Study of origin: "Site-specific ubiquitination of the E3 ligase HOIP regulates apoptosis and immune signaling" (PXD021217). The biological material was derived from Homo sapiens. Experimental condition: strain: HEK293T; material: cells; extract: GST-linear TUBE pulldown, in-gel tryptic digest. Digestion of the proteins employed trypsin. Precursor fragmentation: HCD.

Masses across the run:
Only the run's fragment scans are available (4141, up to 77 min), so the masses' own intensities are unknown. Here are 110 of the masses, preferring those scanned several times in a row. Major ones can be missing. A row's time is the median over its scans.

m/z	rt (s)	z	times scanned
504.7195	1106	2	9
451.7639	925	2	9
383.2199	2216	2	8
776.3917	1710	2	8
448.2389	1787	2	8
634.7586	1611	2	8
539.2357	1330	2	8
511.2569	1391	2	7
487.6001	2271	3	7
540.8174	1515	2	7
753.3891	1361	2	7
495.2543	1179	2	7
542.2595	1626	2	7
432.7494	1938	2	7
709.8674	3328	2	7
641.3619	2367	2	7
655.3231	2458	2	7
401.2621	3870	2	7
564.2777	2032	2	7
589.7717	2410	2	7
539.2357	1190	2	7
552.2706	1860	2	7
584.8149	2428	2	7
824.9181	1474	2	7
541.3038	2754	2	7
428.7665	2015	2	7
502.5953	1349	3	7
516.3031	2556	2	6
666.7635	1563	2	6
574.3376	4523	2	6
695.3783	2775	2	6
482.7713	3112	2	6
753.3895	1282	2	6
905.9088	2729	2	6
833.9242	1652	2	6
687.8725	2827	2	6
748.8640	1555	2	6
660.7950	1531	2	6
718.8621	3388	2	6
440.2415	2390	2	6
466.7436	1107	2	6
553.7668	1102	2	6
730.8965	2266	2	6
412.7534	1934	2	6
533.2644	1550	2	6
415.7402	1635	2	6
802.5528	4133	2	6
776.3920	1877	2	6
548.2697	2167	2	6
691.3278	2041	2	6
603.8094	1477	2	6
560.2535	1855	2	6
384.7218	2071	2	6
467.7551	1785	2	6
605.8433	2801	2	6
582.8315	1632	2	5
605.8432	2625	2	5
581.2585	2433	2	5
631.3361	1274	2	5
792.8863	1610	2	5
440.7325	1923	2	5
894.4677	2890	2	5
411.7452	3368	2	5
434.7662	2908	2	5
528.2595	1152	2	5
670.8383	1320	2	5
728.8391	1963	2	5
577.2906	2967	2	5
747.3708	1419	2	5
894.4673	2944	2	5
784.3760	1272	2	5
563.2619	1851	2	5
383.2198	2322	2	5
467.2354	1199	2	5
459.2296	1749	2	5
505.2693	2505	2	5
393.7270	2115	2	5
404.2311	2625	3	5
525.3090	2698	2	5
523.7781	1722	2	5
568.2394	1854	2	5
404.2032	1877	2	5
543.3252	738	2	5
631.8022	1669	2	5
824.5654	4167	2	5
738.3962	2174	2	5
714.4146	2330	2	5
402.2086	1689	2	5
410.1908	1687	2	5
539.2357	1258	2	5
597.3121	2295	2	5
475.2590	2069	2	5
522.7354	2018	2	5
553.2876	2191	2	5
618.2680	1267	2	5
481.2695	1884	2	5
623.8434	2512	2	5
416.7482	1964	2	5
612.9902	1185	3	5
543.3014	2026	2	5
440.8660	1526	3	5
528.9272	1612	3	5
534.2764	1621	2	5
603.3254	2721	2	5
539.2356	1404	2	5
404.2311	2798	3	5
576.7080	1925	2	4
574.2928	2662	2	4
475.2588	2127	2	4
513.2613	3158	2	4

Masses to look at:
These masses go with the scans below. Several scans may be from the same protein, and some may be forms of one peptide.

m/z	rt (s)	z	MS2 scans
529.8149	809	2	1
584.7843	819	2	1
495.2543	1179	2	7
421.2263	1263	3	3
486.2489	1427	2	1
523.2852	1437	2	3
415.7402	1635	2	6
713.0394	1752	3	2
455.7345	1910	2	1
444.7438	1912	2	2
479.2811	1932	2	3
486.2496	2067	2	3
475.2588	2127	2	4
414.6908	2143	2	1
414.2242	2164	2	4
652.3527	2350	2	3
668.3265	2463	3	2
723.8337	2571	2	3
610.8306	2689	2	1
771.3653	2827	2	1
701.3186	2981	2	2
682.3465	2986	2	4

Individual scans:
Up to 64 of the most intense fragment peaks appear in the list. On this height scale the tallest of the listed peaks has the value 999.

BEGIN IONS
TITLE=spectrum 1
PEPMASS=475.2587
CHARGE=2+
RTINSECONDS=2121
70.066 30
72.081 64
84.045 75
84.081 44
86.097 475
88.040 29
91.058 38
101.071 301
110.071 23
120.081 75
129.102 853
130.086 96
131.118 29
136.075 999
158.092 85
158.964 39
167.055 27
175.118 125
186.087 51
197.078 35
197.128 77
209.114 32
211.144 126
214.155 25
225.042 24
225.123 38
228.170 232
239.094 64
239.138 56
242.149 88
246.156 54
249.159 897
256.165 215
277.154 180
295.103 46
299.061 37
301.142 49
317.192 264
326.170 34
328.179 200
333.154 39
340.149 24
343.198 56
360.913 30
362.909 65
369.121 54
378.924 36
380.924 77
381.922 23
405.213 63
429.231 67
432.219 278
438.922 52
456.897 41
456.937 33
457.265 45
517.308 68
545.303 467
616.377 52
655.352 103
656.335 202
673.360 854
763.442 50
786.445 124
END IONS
Likeliest peptide: YLQLDAAR (confident, 99%)
Source protein: E3 ubiquitin-protein ligase RNF31 (RNF31, Q96EP0)
Peaks accounted for:
175.118 → y1 +R
246.156 → y2 +A
317.192 → y3 +A
432.219 → y4 +D
545.303 → y5 +L
673.360 → y6 +Q
786.445 → y7 +L
277.154 → b2 +YL
405.213 → b3 +Q
158.092 → y1-NH3
655.352 → y6-H2O
656.335 → y6-NH3
328.179 → y6-H2O²⁺
249.159 → a2
214.155 → int. LQ-CO
242.149 → int. LQ
84.045 → immonium Q-NH3
86.097 → immonium L/I
88.040 → immonium D
101.071 → immonium Q
136.075 → immonium Y

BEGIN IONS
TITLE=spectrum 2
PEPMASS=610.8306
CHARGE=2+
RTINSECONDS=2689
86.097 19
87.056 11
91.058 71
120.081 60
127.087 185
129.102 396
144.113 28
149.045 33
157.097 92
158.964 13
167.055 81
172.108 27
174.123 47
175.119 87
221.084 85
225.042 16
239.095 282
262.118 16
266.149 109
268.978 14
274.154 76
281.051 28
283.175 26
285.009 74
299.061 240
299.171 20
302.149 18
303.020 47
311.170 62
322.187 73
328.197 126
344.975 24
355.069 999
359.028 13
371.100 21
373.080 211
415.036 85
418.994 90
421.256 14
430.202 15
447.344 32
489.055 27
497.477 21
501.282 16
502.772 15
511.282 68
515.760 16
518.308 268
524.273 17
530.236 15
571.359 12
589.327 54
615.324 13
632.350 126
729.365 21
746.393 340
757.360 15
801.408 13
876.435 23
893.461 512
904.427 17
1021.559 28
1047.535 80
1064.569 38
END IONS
Likeliest peptide: GVK(+43.01)FNNPVFR (fairly confident, 90%)
Source protein: E3 ubiquitin-protein ligase RNF31 (RNF31, Q96EP0)
Peaks accounted for:
175.119 → y1 +R
322.187 → y2 +F
421.256 → y3 +V
518.308 → y4 +P
632.350 → y5 +N
746.393 → y6 +N
893.461 → y7 +F
1064.569 → y8 +K(+43.01)
157.097 → b2 +GV
328.197 → b3 +K(+43.01)
501.282 → y4-NH3
615.324 → y5-NH3
729.365 → y6-NH3
876.435 → y7-NH3
1047.535 → y8-NH3
524.273 → y8-NH3²⁺
311.170 → b3-NH3
129.102 → a2
262.118 → int. FN
87.056 → immonium N
120.081 → immonium F

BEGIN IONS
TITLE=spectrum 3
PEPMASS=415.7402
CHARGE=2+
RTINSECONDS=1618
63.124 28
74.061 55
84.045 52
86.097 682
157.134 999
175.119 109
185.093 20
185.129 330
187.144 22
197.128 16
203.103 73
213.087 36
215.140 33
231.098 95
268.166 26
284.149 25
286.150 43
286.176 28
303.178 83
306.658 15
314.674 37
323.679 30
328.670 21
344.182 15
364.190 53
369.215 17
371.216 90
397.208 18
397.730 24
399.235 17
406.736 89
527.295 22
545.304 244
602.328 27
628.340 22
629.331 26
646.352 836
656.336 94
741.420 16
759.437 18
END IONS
Likeliest peptide: ALTELQR (confident, 99%)
Source protein: E3 ubiquitin-protein ligase RNF31 (RNF31, Q96EP0)
Peaks accounted for:
175.119 → y1 +R
303.178 → y2 +Q
545.304 → y4 +EL
646.352 → y5 +T
323.679 → y5²⁺
759.437 → y6 +L
185.129 → b2 +AL
286.176 → b3 +T
286.150 → y2-NH3
399.235 → y3-NH3
527.295 → y4-H2O
628.340 → y5-H2O
629.331 → y5-NH3
314.674 → y5-H2O²⁺
741.420 → y6-H2O
371.216 → y6-H2O²⁺
268.166 → b3-H2O
397.208 → b4-H2O
157.134 → a2
406.736 → p-H2O²⁺
187.144 → int. LT-CO
197.128 → int. LT-H2O
203.103 → int. TE-CO
213.087 → int. TE-H2O
215.140 → int. LT
231.098 → int. TE
344.182 → int. LTE
74.061 → immonium T
84.045 → immonium E-H2O
86.097 → immonium L/I

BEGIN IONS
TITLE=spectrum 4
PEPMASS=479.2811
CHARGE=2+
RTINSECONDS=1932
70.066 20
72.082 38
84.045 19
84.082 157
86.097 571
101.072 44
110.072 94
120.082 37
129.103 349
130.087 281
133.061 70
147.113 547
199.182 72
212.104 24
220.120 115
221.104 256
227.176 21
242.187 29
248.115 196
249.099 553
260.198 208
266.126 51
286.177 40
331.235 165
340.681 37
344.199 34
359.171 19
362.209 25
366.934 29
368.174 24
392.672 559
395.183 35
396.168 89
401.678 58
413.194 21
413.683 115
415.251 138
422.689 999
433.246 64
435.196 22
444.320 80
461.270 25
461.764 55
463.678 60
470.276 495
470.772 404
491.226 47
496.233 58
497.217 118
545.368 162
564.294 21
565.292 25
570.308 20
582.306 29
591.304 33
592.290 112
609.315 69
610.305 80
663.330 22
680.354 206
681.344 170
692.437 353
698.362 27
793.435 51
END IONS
Likeliest peptide: QHFTIALK (confident, 99%)
Source protein: E3 ubiquitin-protein ligase RNF31 (RNF31, Q96EP0)
Peaks accounted for:
147.113 → y1 +K
260.198 → y2 +L
331.235 → y3 +A
444.320 → y4 +I
545.368 → y5 +T
692.437 → y6 +F
415.251 → y7²⁺ +H
266.126 → b2 +QH
413.194 → b3 +F
698.362 → b6 +TIA
129.103 → y1-H2O
130.087 → y1-NH3
242.187 → y2-H2O
248.115 → b2-H2O
249.099 → b2-NH3
395.183 → b3-H2O
396.168 → b3-NH3
496.233 → b4-H2O
497.217 → b4-NH3
609.315 → b5-H2O
610.305 → b5-NH3
680.354 → b6-H2O
681.344 → b6-NH3
340.681 → b6-H2O²⁺
793.435 → b7-H2O
101.072 → a1
470.276 → p-H2O²⁺
470.772 → p-NH3²⁺
286.177 → int. TIA
344.199 → int. FTI-H2O
362.209 → int. FTI
433.246 → int. FTIA
84.045 → immonium Q-NH3
84.082 → immonium K-NH3
86.097 → immonium L/I
110.072 → immonium H
120.082 → immonium F

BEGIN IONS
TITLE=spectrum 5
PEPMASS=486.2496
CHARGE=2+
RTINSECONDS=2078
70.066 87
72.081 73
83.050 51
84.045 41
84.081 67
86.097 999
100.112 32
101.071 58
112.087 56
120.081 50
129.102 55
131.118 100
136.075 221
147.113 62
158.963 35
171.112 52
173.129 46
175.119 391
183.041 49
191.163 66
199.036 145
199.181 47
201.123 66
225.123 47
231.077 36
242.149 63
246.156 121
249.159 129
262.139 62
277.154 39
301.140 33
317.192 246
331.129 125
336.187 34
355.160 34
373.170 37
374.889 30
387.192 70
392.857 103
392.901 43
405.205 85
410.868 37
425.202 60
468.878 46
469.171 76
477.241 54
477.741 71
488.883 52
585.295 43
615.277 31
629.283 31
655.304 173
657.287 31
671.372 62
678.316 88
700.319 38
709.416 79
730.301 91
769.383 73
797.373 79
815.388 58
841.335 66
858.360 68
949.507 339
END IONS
Relative to scan 1, this peptide measures about 21.98 Da heavier. Recurring here: that scan's b2, y1, y2 and y3.
Likeliest peptide: YLQLDAAR plus a sodium ion in place of a proton (+21.982 Da), site not determined (fairly confident, 90%)
Source protein: E3 ubiquitin-protein ligase RNF31 (RNF31, Q96EP0)
Peaks accounted for:
175.119 → y1 +R
246.156 → y2 +A
317.192 → y3 +A
277.154 → b2 +YL
655.304 → b5 +QLD(+21.98)
797.373 → b7 +AA
678.316 → y6-NH3
249.159 → a2
769.383 → a7
477.241 → p-H2O²⁺
242.149 → int. LQ
84.045 → immonium Q-NH3
86.097 → immonium L/I
101.071 → immonium Q
112.087 → immonium R-NH3
136.075 → immonium Y

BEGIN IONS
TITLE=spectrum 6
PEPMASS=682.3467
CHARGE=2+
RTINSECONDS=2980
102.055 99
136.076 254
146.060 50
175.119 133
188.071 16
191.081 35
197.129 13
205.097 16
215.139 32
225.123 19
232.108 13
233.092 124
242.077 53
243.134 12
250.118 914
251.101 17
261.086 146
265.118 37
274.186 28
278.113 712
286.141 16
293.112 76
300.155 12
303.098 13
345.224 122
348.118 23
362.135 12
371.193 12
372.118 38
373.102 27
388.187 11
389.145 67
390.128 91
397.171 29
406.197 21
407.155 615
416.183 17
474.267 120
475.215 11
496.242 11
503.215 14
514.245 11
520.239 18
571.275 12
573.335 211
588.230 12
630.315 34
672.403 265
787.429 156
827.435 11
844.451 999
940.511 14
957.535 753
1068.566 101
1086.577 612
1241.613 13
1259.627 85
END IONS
Likeliest peptide: NYELGDVVEAVR (confident, 99%)
Source protein: E3 ubiquitin-protein ligase RNF31 (RNF31, Q96EP0)
Peaks accounted for:
175.119 → y1 +R
274.186 → y2 +V
345.224 → y3 +A
474.267 → y4 +E
573.335 → y5 +V
672.403 → y6 +V
787.429 → y7 +D
844.451 → y8 +G
957.535 → y9 +L
1086.577 → y10 +E
278.113 → b2 +NY
407.155 → b3 +E
520.239 → b4 +L
940.511 → y9-NH3
1068.566 → y10-H2O
261.086 → b2-NH3
389.145 → b3-H2O
390.128 → b3-NH3
503.215 → b4-NH3
250.118 → a2
215.139 → int. EL-CO
225.123 → int. EL-H2O
243.134 → int. EL
265.118 → int. YE-CO
286.141 → int. LGD
293.112 → int. YE
300.155 → int. ELG
371.193 → int. GDVV
388.187 → int. YEL-H2O
406.197 → int. YEL
102.055 → immonium E
136.076 → immonium Y

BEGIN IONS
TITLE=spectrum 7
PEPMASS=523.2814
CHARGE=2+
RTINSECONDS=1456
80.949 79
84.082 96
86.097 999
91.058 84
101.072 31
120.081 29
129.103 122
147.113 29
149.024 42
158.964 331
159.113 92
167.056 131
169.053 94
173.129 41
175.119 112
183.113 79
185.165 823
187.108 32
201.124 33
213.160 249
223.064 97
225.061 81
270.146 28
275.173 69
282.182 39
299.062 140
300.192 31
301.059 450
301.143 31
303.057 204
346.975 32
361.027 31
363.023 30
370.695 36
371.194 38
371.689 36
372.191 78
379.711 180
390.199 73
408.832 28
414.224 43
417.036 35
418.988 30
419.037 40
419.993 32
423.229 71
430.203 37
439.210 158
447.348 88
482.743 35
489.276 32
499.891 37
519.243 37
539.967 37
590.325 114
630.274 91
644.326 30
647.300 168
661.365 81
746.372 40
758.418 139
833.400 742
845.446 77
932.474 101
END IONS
Likeliest peptide: LVSVQEDAGK (confident, 99%)
Source protein: 1-phosphatidylinositol 3-phosphate 5-kinase (PIKFYVE, Q9Y2I7)
Peaks accounted for:
147.113 → y1 +K
275.173 → y3 +AG
390.199 → y4 +D
519.243 → y5 +E
647.300 → y6 +Q
746.372 → y7 +V
833.400 → y8 +S
932.474 → y9 +V
213.160 → b2 +LV
300.192 → b3 +S
129.103 → y1-H2O
187.108 → y2-NH3
372.191 → y4-H2O
630.274 → y6-NH3
282.182 → b3-H2O
185.165 → a2
84.082 → immonium K-NH3
86.097 → immonium L/I
101.072 → immonium Q
Probable co-eluting peptide: LSSPATLNSR/2 at m/z 523.29, with y1 175.119, b2 201.124, y4 489.276, y5 590.325, y6 661.365, y7 758.418, y8 845.446

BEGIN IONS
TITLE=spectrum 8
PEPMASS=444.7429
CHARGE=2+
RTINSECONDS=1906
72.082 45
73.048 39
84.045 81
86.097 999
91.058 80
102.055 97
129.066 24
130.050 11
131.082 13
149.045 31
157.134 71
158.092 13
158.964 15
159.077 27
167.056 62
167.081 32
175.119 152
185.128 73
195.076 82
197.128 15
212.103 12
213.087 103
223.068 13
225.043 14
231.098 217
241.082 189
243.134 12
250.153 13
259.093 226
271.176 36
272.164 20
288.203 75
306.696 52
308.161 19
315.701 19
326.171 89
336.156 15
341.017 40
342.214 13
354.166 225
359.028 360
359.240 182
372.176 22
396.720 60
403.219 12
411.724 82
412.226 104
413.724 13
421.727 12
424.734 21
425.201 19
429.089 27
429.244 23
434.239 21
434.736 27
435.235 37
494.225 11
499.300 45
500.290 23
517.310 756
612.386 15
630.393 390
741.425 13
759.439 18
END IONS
Likeliest peptide: EELASALR (confident, 99%)
Source protein: E3 ubiquitin-protein ligase RNF31 (RNF31, Q96EP0)
Peaks accounted for:
175.119 → y1 +R
288.203 → y2 +L
359.240 → y3 +A
517.310 → y5 +AS
630.393 → y6 +L
315.701 → y6²⁺
759.439 → y7 +E
259.093 → b2 +EE
372.176 → b3 +L
158.092 → y1-NH3
271.176 → y2-NH3
342.214 → y3-NH3
429.244 → y4-NH3
499.300 → y5-H2O
250.153 → y5-H2O²⁺
612.386 → y6-H2O
306.696 → y6-H2O²⁺
741.425 → y7-H2O
241.082 → b2-H2O
354.166 → b3-H2O
425.201 → b4-H2O
102.055 → a1
231.098 → a2
131.082 → int. AS-CO
157.134 → int. LA-CO
159.077 → int. AS
185.128 → int. LA
243.134 → int. EL
84.045 → immonium E-H2O
86.097 → immonium L/I

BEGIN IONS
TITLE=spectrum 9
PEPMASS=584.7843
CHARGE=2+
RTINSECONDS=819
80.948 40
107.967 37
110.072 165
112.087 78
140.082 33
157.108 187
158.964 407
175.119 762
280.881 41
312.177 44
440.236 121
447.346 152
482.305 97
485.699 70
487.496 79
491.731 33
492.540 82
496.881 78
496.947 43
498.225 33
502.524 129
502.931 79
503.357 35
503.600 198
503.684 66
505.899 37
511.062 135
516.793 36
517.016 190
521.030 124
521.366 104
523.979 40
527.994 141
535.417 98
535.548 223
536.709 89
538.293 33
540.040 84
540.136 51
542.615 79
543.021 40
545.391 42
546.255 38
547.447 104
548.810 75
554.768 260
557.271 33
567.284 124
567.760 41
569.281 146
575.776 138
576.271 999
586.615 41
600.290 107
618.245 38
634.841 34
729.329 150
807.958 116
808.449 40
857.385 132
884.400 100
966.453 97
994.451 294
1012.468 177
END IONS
Likeliest peptide: RQWEEQHR (confident, 99%)
Source protein: E3 ubiquitin-protein ligase RNF31 (RNF31, Q96EP0)
Peaks accounted for:
175.119 → y1 +R
312.177 → y2 +H
440.236 → y3 +Q
569.281 → y4 +E
884.400 → y6 +WE
1012.468 → y7 +Q
600.290 → b4
729.329 → b5 +E
857.385 → b6 +Q
994.451 → b7 +H
157.108 → y1-H2O
498.225 → y7-NH3²⁺
966.453 → a7
575.776 → p-H2O²⁺
576.271 → p-NH3²⁺
110.072 → immonium H
112.087 → immonium R-NH3

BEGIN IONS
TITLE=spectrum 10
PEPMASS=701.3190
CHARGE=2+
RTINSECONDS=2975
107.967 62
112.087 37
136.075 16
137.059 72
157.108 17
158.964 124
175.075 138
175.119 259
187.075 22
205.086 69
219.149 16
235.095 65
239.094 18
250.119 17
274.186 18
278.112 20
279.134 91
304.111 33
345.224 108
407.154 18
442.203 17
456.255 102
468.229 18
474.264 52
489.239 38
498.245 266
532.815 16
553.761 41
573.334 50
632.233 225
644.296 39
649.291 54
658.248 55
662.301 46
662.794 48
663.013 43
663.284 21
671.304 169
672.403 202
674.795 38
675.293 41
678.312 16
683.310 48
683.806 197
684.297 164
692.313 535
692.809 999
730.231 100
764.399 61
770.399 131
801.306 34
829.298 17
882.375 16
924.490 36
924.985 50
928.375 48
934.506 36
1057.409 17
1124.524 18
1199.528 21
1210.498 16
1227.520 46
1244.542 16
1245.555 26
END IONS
Relative to scan 6, the neutral mass is about 37.94 Da heavier. Recurring here: scan 6's b2, b3, y1, y2, y3, y4, y5 and y6. Shifted by that mass: scan 6's y10 to 1124.524.
Likeliest peptide: NYELGDVVEAVR with a calcium ion in place of two protons (+37.947 Da) (unlocalised) (fairly confident, 90%)
Source protein: E3 ubiquitin-protein ligase RNF31 (RNF31, Q96EP0)
Peaks accounted for:
175.119 → y1 +R
274.186 → y2 +V
345.224 → y3 +A
474.264 → y4 +E
573.334 → y5 +V
672.403 → y6 +V
498.245 → y9²⁺ +LGD(+37.95)
1124.524 → y10 +E
644.296 → y11²⁺ +Y
278.112 → b2 +NY
407.154 → b3 +E
730.231 → b6 +LGD(+37.95)
829.298 → b7 +V
928.375 → b8 +V
1057.409 → b9 +E
1227.520 → b11 +AV
157.108 → y1-H2O
456.255 → y4-H2O
489.239 → y9-H2O²⁺
553.761 → y10-H2O²⁺
1210.498 → b11-NH3
250.119 → a2
801.306 → a7
1199.528 → a11
692.313 → p-H2O²⁺
692.809 → p-NH3²⁺
112.087 → immonium R-NH3
136.075 → immonium Y

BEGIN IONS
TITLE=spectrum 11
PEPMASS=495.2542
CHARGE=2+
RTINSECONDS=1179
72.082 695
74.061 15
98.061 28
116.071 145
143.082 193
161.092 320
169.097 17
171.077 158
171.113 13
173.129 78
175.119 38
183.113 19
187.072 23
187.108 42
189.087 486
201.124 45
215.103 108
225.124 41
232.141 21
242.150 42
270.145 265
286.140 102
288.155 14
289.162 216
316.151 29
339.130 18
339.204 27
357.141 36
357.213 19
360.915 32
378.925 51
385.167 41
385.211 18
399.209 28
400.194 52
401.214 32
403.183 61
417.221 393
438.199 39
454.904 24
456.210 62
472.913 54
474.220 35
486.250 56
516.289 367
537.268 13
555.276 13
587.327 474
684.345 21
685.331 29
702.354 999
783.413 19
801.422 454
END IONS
Likeliest peptide: STVDAVQGGR (confident, 99%)
Source protein: E3 ubiquitin-protein ligase RNF31 (RNF31, Q96EP0)
Peaks accounted for:
175.119 → y1 +R
232.141 → y2 +G
289.162 → y3 +G
417.221 → y4 +Q
516.289 → y5 +V
587.327 → y6 +A
702.354 → y7 +D
801.422 → y8 +V
401.214 → y8²⁺
189.087 → b2 +ST
288.155 → b3 +V
403.183 → b4 +D
474.220 → b5 +A
399.209 → y4-H2O
400.194 → y4-NH3
684.345 → y7-H2O
685.331 → y7-NH3
783.413 → y8-H2O
171.077 → b2-H2O
270.145 → b3-H2O
456.210 → b5-H2O
555.276 → b6-H2O
161.092 → a2
486.250 → p-H2O²⁺
171.113 → int. AV
173.129 → int. TV-CO
183.113 → int. TV-H2O
187.072 → int. DA
187.108 → int. VD-CO
201.124 → int. TV
215.103 → int. VD
286.140 → int. VDA
316.151 → int. TVD
385.211 → int. VDAV
72.082 → immonium V
74.061 → immonium T

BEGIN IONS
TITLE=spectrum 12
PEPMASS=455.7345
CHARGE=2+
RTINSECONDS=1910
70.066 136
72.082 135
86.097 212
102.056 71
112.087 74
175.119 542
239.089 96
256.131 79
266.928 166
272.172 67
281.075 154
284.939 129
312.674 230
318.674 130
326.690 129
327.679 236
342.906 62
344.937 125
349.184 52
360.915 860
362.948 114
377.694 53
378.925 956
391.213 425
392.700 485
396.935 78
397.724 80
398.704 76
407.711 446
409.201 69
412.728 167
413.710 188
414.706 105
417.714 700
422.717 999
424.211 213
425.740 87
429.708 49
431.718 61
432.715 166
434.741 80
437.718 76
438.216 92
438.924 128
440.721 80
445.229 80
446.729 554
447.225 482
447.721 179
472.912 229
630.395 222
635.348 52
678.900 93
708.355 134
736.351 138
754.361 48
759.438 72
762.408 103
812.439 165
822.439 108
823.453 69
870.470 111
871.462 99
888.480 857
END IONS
Likeliest peptide: no confident match

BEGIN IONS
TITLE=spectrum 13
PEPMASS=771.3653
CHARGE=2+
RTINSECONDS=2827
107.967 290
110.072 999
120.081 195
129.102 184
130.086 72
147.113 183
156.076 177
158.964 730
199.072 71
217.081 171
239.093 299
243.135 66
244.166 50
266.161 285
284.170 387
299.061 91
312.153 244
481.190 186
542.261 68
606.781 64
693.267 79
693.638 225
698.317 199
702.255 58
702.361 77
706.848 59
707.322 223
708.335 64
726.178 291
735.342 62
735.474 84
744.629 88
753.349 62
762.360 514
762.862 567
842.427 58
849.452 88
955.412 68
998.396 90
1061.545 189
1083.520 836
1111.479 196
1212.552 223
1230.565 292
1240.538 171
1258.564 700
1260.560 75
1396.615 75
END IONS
Likeliest peptide: ESLEPDAYALFHK with a sodium ion in place of a proton (+21.982 Da) (unlocalised) (fairly confident, 90%)
Source protein: E3 ubiquitin-protein ligase RNF31 (RNF31, Q96EP0)
Peaks accounted for:
147.113 → y1 +K
284.170 → y2 +H
849.452 → y7
1061.545 → y9 +PD
1212.552 → y10 +E(+21.98)
606.781 → y10²⁺
706.848 → y12²⁺ +SL
217.081 → b2 +ES
481.190 → b4 +LE(+21.98)
693.267 → b6 +PD
998.396 → b9 +AYA
1111.479 → b10 +L
1258.564 → b11 +F
698.317 → b12²⁺ +H
129.102 → y1-H2O
130.086 → y1-NH3
266.161 → y2-H2O
199.072 → b2-H2O
312.153 → b3-H2O
1240.538 → b11-H2O
1230.565 → a11
762.360 → p-H2O²⁺
762.862 → p-NH3²⁺
110.072 → immonium H
120.081 → immonium F

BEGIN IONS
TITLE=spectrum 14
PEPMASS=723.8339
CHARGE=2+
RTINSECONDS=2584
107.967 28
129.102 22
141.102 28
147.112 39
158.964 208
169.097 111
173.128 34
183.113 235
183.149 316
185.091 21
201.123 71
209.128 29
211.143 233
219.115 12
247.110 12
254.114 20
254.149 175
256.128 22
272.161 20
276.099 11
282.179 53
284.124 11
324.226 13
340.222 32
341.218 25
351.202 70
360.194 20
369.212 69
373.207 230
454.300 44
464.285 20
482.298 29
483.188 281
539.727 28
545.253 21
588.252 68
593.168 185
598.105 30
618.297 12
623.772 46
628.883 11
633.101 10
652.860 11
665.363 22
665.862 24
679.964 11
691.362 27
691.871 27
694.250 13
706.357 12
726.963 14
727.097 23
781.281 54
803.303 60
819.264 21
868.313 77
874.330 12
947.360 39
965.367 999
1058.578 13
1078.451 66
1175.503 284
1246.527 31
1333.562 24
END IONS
Likeliest peptide: LSAPLPSSC[+45.9877]GDPEK (fairly confident, 90%)
Source protein: E3 ubiquitin-protein ligase RNF31 (RNF31, Q96EP0)
Peaks accounted for:
147.112 → y1 +K
373.207 → y3 +PE
545.253 → y5 +GD
694.250 → y6 +C[+45.9877]
781.281 → y7 +S
868.313 → y8 +S
965.367 → y9 +P
483.188 → y9²⁺
1078.451 → y10 +L
539.727 → y10²⁺
1175.503 → y11 +P
588.252 → y11²⁺
1246.527 → y12 +A
623.772 → y12²⁺
1333.562 → y13 +S
201.123 → b2 +LS
272.161 → b3 +A
369.212 → b4 +P
482.298 → b5 +L
129.102 → y1-H2O
947.360 → y9-H2O
183.113 → b2-H2O
254.149 → b3-H2O
351.202 → b4-H2O
464.285 → b5-H2O
173.128 → a2
341.218 → a4
454.300 → a5
141.102 → int. AP-CO
169.097 → int. AP
183.149 → int. PL-CO
185.091 → int. PS
211.143 → int. PL
256.128 → int. SAP
282.179 → int. APL
593.168 → int. PSSC[+45.9877]GD

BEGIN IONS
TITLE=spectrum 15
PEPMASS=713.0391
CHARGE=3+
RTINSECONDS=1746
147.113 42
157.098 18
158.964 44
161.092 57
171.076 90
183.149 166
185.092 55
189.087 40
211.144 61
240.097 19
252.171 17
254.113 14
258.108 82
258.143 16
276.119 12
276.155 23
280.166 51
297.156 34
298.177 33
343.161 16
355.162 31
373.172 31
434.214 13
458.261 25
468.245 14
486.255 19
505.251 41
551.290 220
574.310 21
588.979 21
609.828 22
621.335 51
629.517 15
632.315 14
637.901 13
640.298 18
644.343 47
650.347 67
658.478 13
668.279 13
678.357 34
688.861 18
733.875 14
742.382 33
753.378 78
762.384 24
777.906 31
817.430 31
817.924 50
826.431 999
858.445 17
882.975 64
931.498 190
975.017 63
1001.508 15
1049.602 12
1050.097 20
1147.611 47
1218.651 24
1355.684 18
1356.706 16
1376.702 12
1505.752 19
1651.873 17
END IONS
Likeliest peptide: TSSPIPAQHAPRPYASSLEK (confident, 99%)
Source protein: E3 ubiquitin-protein ligase RNF31 (RNF31, Q96EP0)
Peaks accounted for:
147.113 → y1 +K
276.155 → y2 +E
1147.611 → y10
574.310 → y10²⁺
1218.651 → y11 +A
609.828 → y11²⁺
678.357 → y12²⁺ +H
742.382 → y13²⁺ +Q
777.906 → y14²⁺ +A
826.431 → y15²⁺ +P
882.975 → y16²⁺ +I
621.335 → y17³⁺ +P
975.017 → y18²⁺ +S
650.347 → y18³⁺
189.087 → b2 +TS
276.119 → b3 +S
373.172 → b4 +P
486.255 → b5 +I
258.143 → y2-H2O
458.261 → y4-H2O
733.875 → y13-NH3²⁺
817.430 → y15-H2O²⁺
817.924 → y15-NH3²⁺
171.076 → b2-H2O
258.108 → b3-H2O
355.162 → b4-H2O
468.245 → b5-H2O
161.092 → a2
157.098 → int. SP-CO
183.149 → int. PI-CO
185.092 → int. SP
211.144 → int. PI
280.166 → int. SPI-H2O
297.156 → int. PAQ
298.177 → int. SPI
434.214 → int. PAQH
505.251 → int. PAQHA

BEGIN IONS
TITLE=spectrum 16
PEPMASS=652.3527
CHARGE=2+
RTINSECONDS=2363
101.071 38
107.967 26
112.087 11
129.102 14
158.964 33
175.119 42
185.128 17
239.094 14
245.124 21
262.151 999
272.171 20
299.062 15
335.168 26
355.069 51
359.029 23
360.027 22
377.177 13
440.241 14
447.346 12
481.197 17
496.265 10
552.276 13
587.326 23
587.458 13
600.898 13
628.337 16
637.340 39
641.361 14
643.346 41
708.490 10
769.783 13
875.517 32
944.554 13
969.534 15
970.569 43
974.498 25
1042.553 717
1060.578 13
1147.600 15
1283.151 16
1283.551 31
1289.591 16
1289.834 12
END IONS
Likeliest peptide: no confident match

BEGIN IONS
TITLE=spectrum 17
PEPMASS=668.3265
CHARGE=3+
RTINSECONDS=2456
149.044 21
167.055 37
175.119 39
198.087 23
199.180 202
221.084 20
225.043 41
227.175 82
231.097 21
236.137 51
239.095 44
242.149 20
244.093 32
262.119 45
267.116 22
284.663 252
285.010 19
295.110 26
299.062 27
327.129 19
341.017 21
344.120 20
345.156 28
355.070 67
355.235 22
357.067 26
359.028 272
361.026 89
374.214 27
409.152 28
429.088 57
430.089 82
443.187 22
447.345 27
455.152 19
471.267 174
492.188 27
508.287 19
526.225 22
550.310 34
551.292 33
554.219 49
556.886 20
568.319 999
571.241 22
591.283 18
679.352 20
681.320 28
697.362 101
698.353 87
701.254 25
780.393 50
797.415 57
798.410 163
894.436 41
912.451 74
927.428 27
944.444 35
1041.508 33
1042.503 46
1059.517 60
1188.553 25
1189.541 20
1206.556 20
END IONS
Likeliest peptide: LLQDNNVM(+15.99)FNTEPPAGAR (confident, 99%)
Source protein: E3 ubiquitin-protein ligase RNF31 (RNF31, Q96EP0)
Peaks accounted for:
175.119 → y1 +R
374.214 → y4 +AGA
471.267 → y5 +P
236.137 → y5²⁺
568.319 → y6 +P
284.663 → y6²⁺
697.362 → y7 +E
798.410 → y8 +T
912.451 → y9 +N
1059.517 → y10 +F
1206.556 → y11 +M(+15.99)
227.175 → b2 +LL
355.235 → b3 +Q
698.353 → b6 +DNN
797.415 → b7 +V
944.444 → b8 +M(+15.99)
551.292 → y6-NH3
679.352 → y7-H2O
894.436 → y9-H2O
1041.508 → y10-H2O
1042.503 → y10-NH3
681.320 → b6-NH3
780.393 → b7-NH3
927.428 → b8-NH3
199.180 → a2
231.097 → int. TE
242.149 → int. LQ
244.093 → int. QD
262.119 → int. FN
267.116 → int. M(+15.99)F-CO
295.110 → int. M(+15.99)F
344.120 → int. DNN
409.152 → int. M(+15.99)FN
443.187 → int. DNNV

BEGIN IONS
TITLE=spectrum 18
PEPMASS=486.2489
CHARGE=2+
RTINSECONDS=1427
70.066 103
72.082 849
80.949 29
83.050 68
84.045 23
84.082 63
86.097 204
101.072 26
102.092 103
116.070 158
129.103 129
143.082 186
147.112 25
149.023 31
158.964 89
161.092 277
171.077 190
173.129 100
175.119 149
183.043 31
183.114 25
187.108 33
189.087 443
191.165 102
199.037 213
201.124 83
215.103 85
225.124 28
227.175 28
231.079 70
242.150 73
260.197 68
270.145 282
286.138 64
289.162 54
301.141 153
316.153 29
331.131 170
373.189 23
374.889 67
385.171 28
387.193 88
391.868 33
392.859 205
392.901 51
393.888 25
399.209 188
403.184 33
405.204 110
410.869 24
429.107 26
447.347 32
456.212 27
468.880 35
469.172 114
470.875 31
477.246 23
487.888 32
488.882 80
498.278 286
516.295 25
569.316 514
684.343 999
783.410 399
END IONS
Likeliest peptide: no reliable match

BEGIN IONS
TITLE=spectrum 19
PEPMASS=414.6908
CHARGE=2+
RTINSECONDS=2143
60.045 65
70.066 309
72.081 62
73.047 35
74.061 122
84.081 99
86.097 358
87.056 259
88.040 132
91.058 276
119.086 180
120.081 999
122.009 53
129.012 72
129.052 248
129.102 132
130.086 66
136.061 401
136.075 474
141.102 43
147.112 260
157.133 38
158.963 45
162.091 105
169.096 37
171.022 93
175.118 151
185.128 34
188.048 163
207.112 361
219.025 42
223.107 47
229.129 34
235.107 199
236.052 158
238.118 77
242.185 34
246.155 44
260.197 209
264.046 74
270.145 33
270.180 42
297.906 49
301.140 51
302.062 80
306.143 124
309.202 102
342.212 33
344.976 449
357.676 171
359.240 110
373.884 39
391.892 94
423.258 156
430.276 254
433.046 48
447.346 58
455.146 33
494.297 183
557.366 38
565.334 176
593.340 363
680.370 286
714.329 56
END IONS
Likeliest peptide: NC[+45.9877]AAYLK (fairly confident, 90%)
Source protein: Myosin-10 (MYH10, P35580) (or a close relative)
Peaks accounted for:
147.112 → y1 +K
260.197 → y2 +L
423.258 → y3 +Y
494.297 → y4 +A
565.334 → y5 +A
714.329 → y6 +C[+45.9877]
264.046 → b2 +NC[+45.9877]
129.102 → y1-H2O
130.086 → y1-NH3
242.185 → y2-H2O
87.056 → a1
236.052 → a2
306.143 → int. AAY
84.081 → immonium K-NH3
86.097 → immonium L/I
136.075 → immonium Y
Probable co-eluting peptide: FSYALAR/2 at m/z 414.22, with y1 175.118, b2 235.107, y2 246.155, y3 359.240, y4 430.276, y5 593.340, y6 680.370

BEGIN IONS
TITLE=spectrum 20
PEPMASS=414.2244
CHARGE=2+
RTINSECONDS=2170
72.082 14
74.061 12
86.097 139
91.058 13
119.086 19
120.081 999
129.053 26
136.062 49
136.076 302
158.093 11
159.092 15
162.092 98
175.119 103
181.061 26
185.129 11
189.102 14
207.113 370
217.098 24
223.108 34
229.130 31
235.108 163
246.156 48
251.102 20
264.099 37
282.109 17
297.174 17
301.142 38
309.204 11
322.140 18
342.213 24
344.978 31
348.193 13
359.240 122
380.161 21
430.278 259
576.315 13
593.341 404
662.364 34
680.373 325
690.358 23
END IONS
Likeliest peptide: FSYALAR (confident, 99%)
Source protein: E3 ubiquitin-protein ligase RNF31 (RNF31, Q96EP0)
Peaks accounted for:
175.119 → y1 +R
246.156 → y2 +A
359.240 → y3 +L
430.278 → y4 +A
593.341 → y5 +Y
297.174 → y5²⁺
680.373 → y6 +S
235.108 → b2 +FS
158.093 → y1-NH3
229.130 → y2-NH3
342.213 → y3-NH3
576.315 → y5-NH3
662.364 → y6-H2O
217.098 → b2-H2O
380.161 → b3-H2O
207.113 → a2
185.129 → int. AL
223.108 → int. SY-CO
251.102 → int. SY
322.140 → int. SYA
348.193 → int. YAL
86.097 → immonium L/I
120.081 → immonium F
136.076 → immonium Y

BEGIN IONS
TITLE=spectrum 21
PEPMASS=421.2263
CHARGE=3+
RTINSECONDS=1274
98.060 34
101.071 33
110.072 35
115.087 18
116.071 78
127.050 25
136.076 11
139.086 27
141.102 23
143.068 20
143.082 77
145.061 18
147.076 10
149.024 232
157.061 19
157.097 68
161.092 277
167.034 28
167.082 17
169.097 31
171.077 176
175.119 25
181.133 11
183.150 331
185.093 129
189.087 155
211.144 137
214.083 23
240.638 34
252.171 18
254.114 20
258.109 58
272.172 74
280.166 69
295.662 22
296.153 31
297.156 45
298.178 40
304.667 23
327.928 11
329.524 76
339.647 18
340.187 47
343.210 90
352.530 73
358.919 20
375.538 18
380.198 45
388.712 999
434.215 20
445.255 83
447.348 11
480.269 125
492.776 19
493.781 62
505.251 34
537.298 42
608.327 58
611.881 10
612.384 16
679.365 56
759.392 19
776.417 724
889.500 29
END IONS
Against scan 15, this peptide measures about 875.44 Da lighter. The peaks in common include scan 15's b2. Shifted by that mass, divided by the ion's charge: scan 15's y10 to 272.172 (y2 here), y11 to 343.210 (y3 here), y12²⁺ to 240.638 (y4²⁺ here), y13²⁺ to 304.667 (y5²⁺ here), y14²⁺ to 340.187 (y6²⁺ here).
Likeliest peptide: TSSPIPAQHAPR (confident, 99%)
Source protein: E3 ubiquitin-protein ligase RNF31 (RNF31, Q96EP0)
Peaks accounted for:
175.119 → y1 +R
272.172 → y2 +P
343.210 → y3 +A
480.269 → y4 +H
240.638 → y4²⁺
608.327 → y5 +Q
304.667 → y5²⁺
679.365 → y6 +A
340.187 → y6²⁺
776.417 → y7 +P
388.712 → y7²⁺
889.500 → y8 +I
445.255 → y8²⁺
493.781 → y9²⁺ +P
329.524 → y9³⁺
537.298 → y10²⁺ +S
189.087 → b2 +TS
296.153 → y5-NH3²⁺
759.392 → y7-NH3
380.198 → y7-NH3²⁺
171.077 → b2-H2O
258.109 → b3-H2O
161.092 → a2
141.102 → int. PA-CO
157.097 → int. SP-CO
167.082 → int. SP-H2O
169.097 → int. PA
183.150 → int. PI-CO
185.093 → int. SP
211.144 → int. PI
280.166 → int. SPI-H2O
297.156 → int. PAQ
298.178 → int. SPI
434.215 → int. PAQH
505.251 → int. PAQHA
101.071 → immonium Q
110.072 → immonium H

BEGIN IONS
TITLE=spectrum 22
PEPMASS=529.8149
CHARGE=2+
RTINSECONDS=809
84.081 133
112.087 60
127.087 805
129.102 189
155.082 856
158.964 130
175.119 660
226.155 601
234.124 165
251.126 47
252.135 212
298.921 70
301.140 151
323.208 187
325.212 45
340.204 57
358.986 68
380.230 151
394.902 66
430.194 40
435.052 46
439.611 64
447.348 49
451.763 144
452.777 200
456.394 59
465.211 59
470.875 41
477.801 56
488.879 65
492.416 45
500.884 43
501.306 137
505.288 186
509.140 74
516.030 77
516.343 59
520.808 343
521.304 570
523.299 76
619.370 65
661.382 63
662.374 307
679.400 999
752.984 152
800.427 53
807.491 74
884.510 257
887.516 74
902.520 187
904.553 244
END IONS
Likeliest peptide: GPPKPGPPRR (confident, 99%)
Source protein: E3 ubiquitin-protein ligase RNF31 (RNF31, Q96EP0)
Peaks accounted for:
175.119 → y1 +R
679.400 → y6
340.204 → y6²⁺
807.491 → y7 +K
904.553 → y8 +P
452.777 → y8²⁺
501.306 → y9²⁺ +P
155.082 → b2 +GP
252.135 → b3 +P
380.230 → b4 +K
884.510 → b9
662.374 → y6-NH3
887.516 → y8-NH3
234.124 → b3-H2O
127.087 → a2
520.808 → p-H2O²⁺
521.304 → p-NH3²⁺
226.155 → int. PK
323.208 → int. PPK
505.288 → int. PGPPR
84.081 → immonium K-NH3
112.087 → immonium R-NH3

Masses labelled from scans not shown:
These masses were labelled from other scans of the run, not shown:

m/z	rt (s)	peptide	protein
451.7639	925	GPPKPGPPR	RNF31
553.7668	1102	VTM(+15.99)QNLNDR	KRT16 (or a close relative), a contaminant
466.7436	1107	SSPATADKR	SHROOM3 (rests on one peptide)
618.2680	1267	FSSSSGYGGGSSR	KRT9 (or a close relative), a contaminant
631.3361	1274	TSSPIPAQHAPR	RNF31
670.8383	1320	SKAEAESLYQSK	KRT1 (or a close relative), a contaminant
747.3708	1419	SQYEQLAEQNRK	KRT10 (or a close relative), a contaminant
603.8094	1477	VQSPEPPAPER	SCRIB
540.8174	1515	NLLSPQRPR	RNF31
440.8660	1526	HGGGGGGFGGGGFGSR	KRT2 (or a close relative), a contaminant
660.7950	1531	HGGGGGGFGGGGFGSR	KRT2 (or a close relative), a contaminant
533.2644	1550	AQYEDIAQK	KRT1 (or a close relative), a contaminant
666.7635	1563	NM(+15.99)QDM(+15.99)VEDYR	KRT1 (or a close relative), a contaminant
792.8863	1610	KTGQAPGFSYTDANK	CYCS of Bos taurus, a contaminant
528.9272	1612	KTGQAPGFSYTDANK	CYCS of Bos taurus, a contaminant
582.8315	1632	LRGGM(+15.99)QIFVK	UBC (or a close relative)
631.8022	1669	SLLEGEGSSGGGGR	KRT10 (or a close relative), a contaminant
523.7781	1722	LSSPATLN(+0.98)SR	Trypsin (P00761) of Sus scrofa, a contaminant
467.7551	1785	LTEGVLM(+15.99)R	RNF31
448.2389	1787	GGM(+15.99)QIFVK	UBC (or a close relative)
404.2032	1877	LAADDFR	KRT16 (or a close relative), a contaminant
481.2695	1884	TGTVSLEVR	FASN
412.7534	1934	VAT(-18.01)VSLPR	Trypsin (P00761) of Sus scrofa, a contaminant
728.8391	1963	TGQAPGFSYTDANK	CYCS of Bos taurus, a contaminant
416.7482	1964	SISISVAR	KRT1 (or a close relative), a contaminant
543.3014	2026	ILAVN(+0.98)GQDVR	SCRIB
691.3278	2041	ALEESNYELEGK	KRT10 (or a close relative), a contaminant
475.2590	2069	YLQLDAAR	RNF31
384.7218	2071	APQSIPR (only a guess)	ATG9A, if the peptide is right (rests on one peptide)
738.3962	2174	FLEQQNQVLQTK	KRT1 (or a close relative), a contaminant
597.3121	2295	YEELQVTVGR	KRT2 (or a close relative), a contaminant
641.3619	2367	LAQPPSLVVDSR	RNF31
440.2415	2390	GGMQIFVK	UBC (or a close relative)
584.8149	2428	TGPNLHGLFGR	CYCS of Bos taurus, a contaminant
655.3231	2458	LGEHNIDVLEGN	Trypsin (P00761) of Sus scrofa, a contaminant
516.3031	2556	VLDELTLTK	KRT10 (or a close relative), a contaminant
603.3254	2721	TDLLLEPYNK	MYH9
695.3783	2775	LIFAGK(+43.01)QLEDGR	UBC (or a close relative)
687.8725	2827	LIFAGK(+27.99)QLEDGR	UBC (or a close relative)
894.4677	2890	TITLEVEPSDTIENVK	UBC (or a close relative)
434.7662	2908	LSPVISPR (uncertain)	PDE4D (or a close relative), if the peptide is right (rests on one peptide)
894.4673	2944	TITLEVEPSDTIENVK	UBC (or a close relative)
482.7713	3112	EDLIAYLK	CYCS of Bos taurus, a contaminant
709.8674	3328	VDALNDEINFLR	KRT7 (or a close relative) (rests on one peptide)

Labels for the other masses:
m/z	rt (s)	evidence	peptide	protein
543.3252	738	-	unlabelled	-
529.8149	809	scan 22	GPPKPGPPRR	RNF31
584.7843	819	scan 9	RQWEEQHR	RNF31
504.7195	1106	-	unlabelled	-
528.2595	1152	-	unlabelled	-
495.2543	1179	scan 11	STVDAVQGGR	RNF31
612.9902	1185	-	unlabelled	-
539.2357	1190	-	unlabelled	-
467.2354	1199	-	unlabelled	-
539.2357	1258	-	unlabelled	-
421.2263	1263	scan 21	TSSPIPAQHAPR	RNF31
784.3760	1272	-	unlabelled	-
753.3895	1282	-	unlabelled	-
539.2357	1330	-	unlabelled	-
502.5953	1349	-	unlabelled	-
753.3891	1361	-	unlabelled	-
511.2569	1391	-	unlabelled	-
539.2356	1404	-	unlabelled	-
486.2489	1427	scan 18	unlabelled	-
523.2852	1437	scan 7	LVSVQEDAGK	PIKFYVE
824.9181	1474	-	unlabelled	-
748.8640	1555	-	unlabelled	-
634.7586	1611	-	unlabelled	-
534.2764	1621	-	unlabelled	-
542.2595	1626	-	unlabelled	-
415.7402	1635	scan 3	ALTELQR	RNF31
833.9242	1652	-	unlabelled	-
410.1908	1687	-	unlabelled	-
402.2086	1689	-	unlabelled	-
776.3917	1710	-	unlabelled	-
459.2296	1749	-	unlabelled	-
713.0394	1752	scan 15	TSSPIPAQHAPRPYASSLEK	RNF31
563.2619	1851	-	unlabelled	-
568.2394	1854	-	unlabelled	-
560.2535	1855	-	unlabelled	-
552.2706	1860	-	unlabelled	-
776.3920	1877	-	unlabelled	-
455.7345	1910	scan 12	unlabelled	-
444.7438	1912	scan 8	EELASALR	RNF31
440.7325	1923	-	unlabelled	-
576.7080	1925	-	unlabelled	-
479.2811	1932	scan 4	QHFTIALK	RNF31
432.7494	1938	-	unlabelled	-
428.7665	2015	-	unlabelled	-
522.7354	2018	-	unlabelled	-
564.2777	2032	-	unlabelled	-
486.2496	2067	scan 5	YLQLDAAR with a sodium ion in place of a proton (+21.982 Da); the site is not settled	RNF31
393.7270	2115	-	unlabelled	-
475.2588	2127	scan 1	YLQLDAAR	RNF31
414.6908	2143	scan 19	NC[+45.9877]AAYLK	MYH10 (or a close relative)
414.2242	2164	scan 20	FSYALAR	RNF31
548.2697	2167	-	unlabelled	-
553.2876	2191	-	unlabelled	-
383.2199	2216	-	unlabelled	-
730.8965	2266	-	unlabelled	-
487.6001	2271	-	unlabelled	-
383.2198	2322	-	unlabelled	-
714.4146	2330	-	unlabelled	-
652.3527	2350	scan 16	unlabelled	-
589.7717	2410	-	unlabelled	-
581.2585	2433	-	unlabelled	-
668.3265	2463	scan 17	LLQDNNVM(+15.99)FNTEPPAGAR	RNF31
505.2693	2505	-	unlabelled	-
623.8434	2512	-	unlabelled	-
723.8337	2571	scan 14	LSAPLPSSC[+45.9877]GDPEK	RNF31
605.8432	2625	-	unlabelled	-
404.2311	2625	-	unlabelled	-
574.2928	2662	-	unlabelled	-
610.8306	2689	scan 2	GVK(+43.01)FNNPVFR	RNF31
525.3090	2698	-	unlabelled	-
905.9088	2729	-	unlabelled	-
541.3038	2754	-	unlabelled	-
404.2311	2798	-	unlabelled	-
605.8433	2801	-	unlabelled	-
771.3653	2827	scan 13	ESLEPDAYALFHK plus a sodium ion in place of a proton (+21.982 Da), site not determined	RNF31
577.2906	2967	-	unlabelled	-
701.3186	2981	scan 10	NYELGDVVEAVR and a calcium ion in place of two protons (+37.947 Da), position not fixed by the fragments	RNF31
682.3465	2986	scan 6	NYELGDVVEAVR	RNF31
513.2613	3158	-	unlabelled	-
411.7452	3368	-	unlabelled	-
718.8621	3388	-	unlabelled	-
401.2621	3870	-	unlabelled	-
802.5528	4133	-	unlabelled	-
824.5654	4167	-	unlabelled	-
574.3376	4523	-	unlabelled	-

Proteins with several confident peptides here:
- Scans 1, 2, 3, 4, 5, 6, 8, 9, 10, 11, 13, 14, 15, 17, 20, 21 and 22: 15 peptides of E3 ubiquitin-protein ligase RNF31 (RNF31, Q96EP0). These scans cover residues 15-22, 48-55, 97-116, 435-478, 608-614, 672-683, 728-735, 771-783, 830-837, 876-882 and 945-962 of its 1072 residues.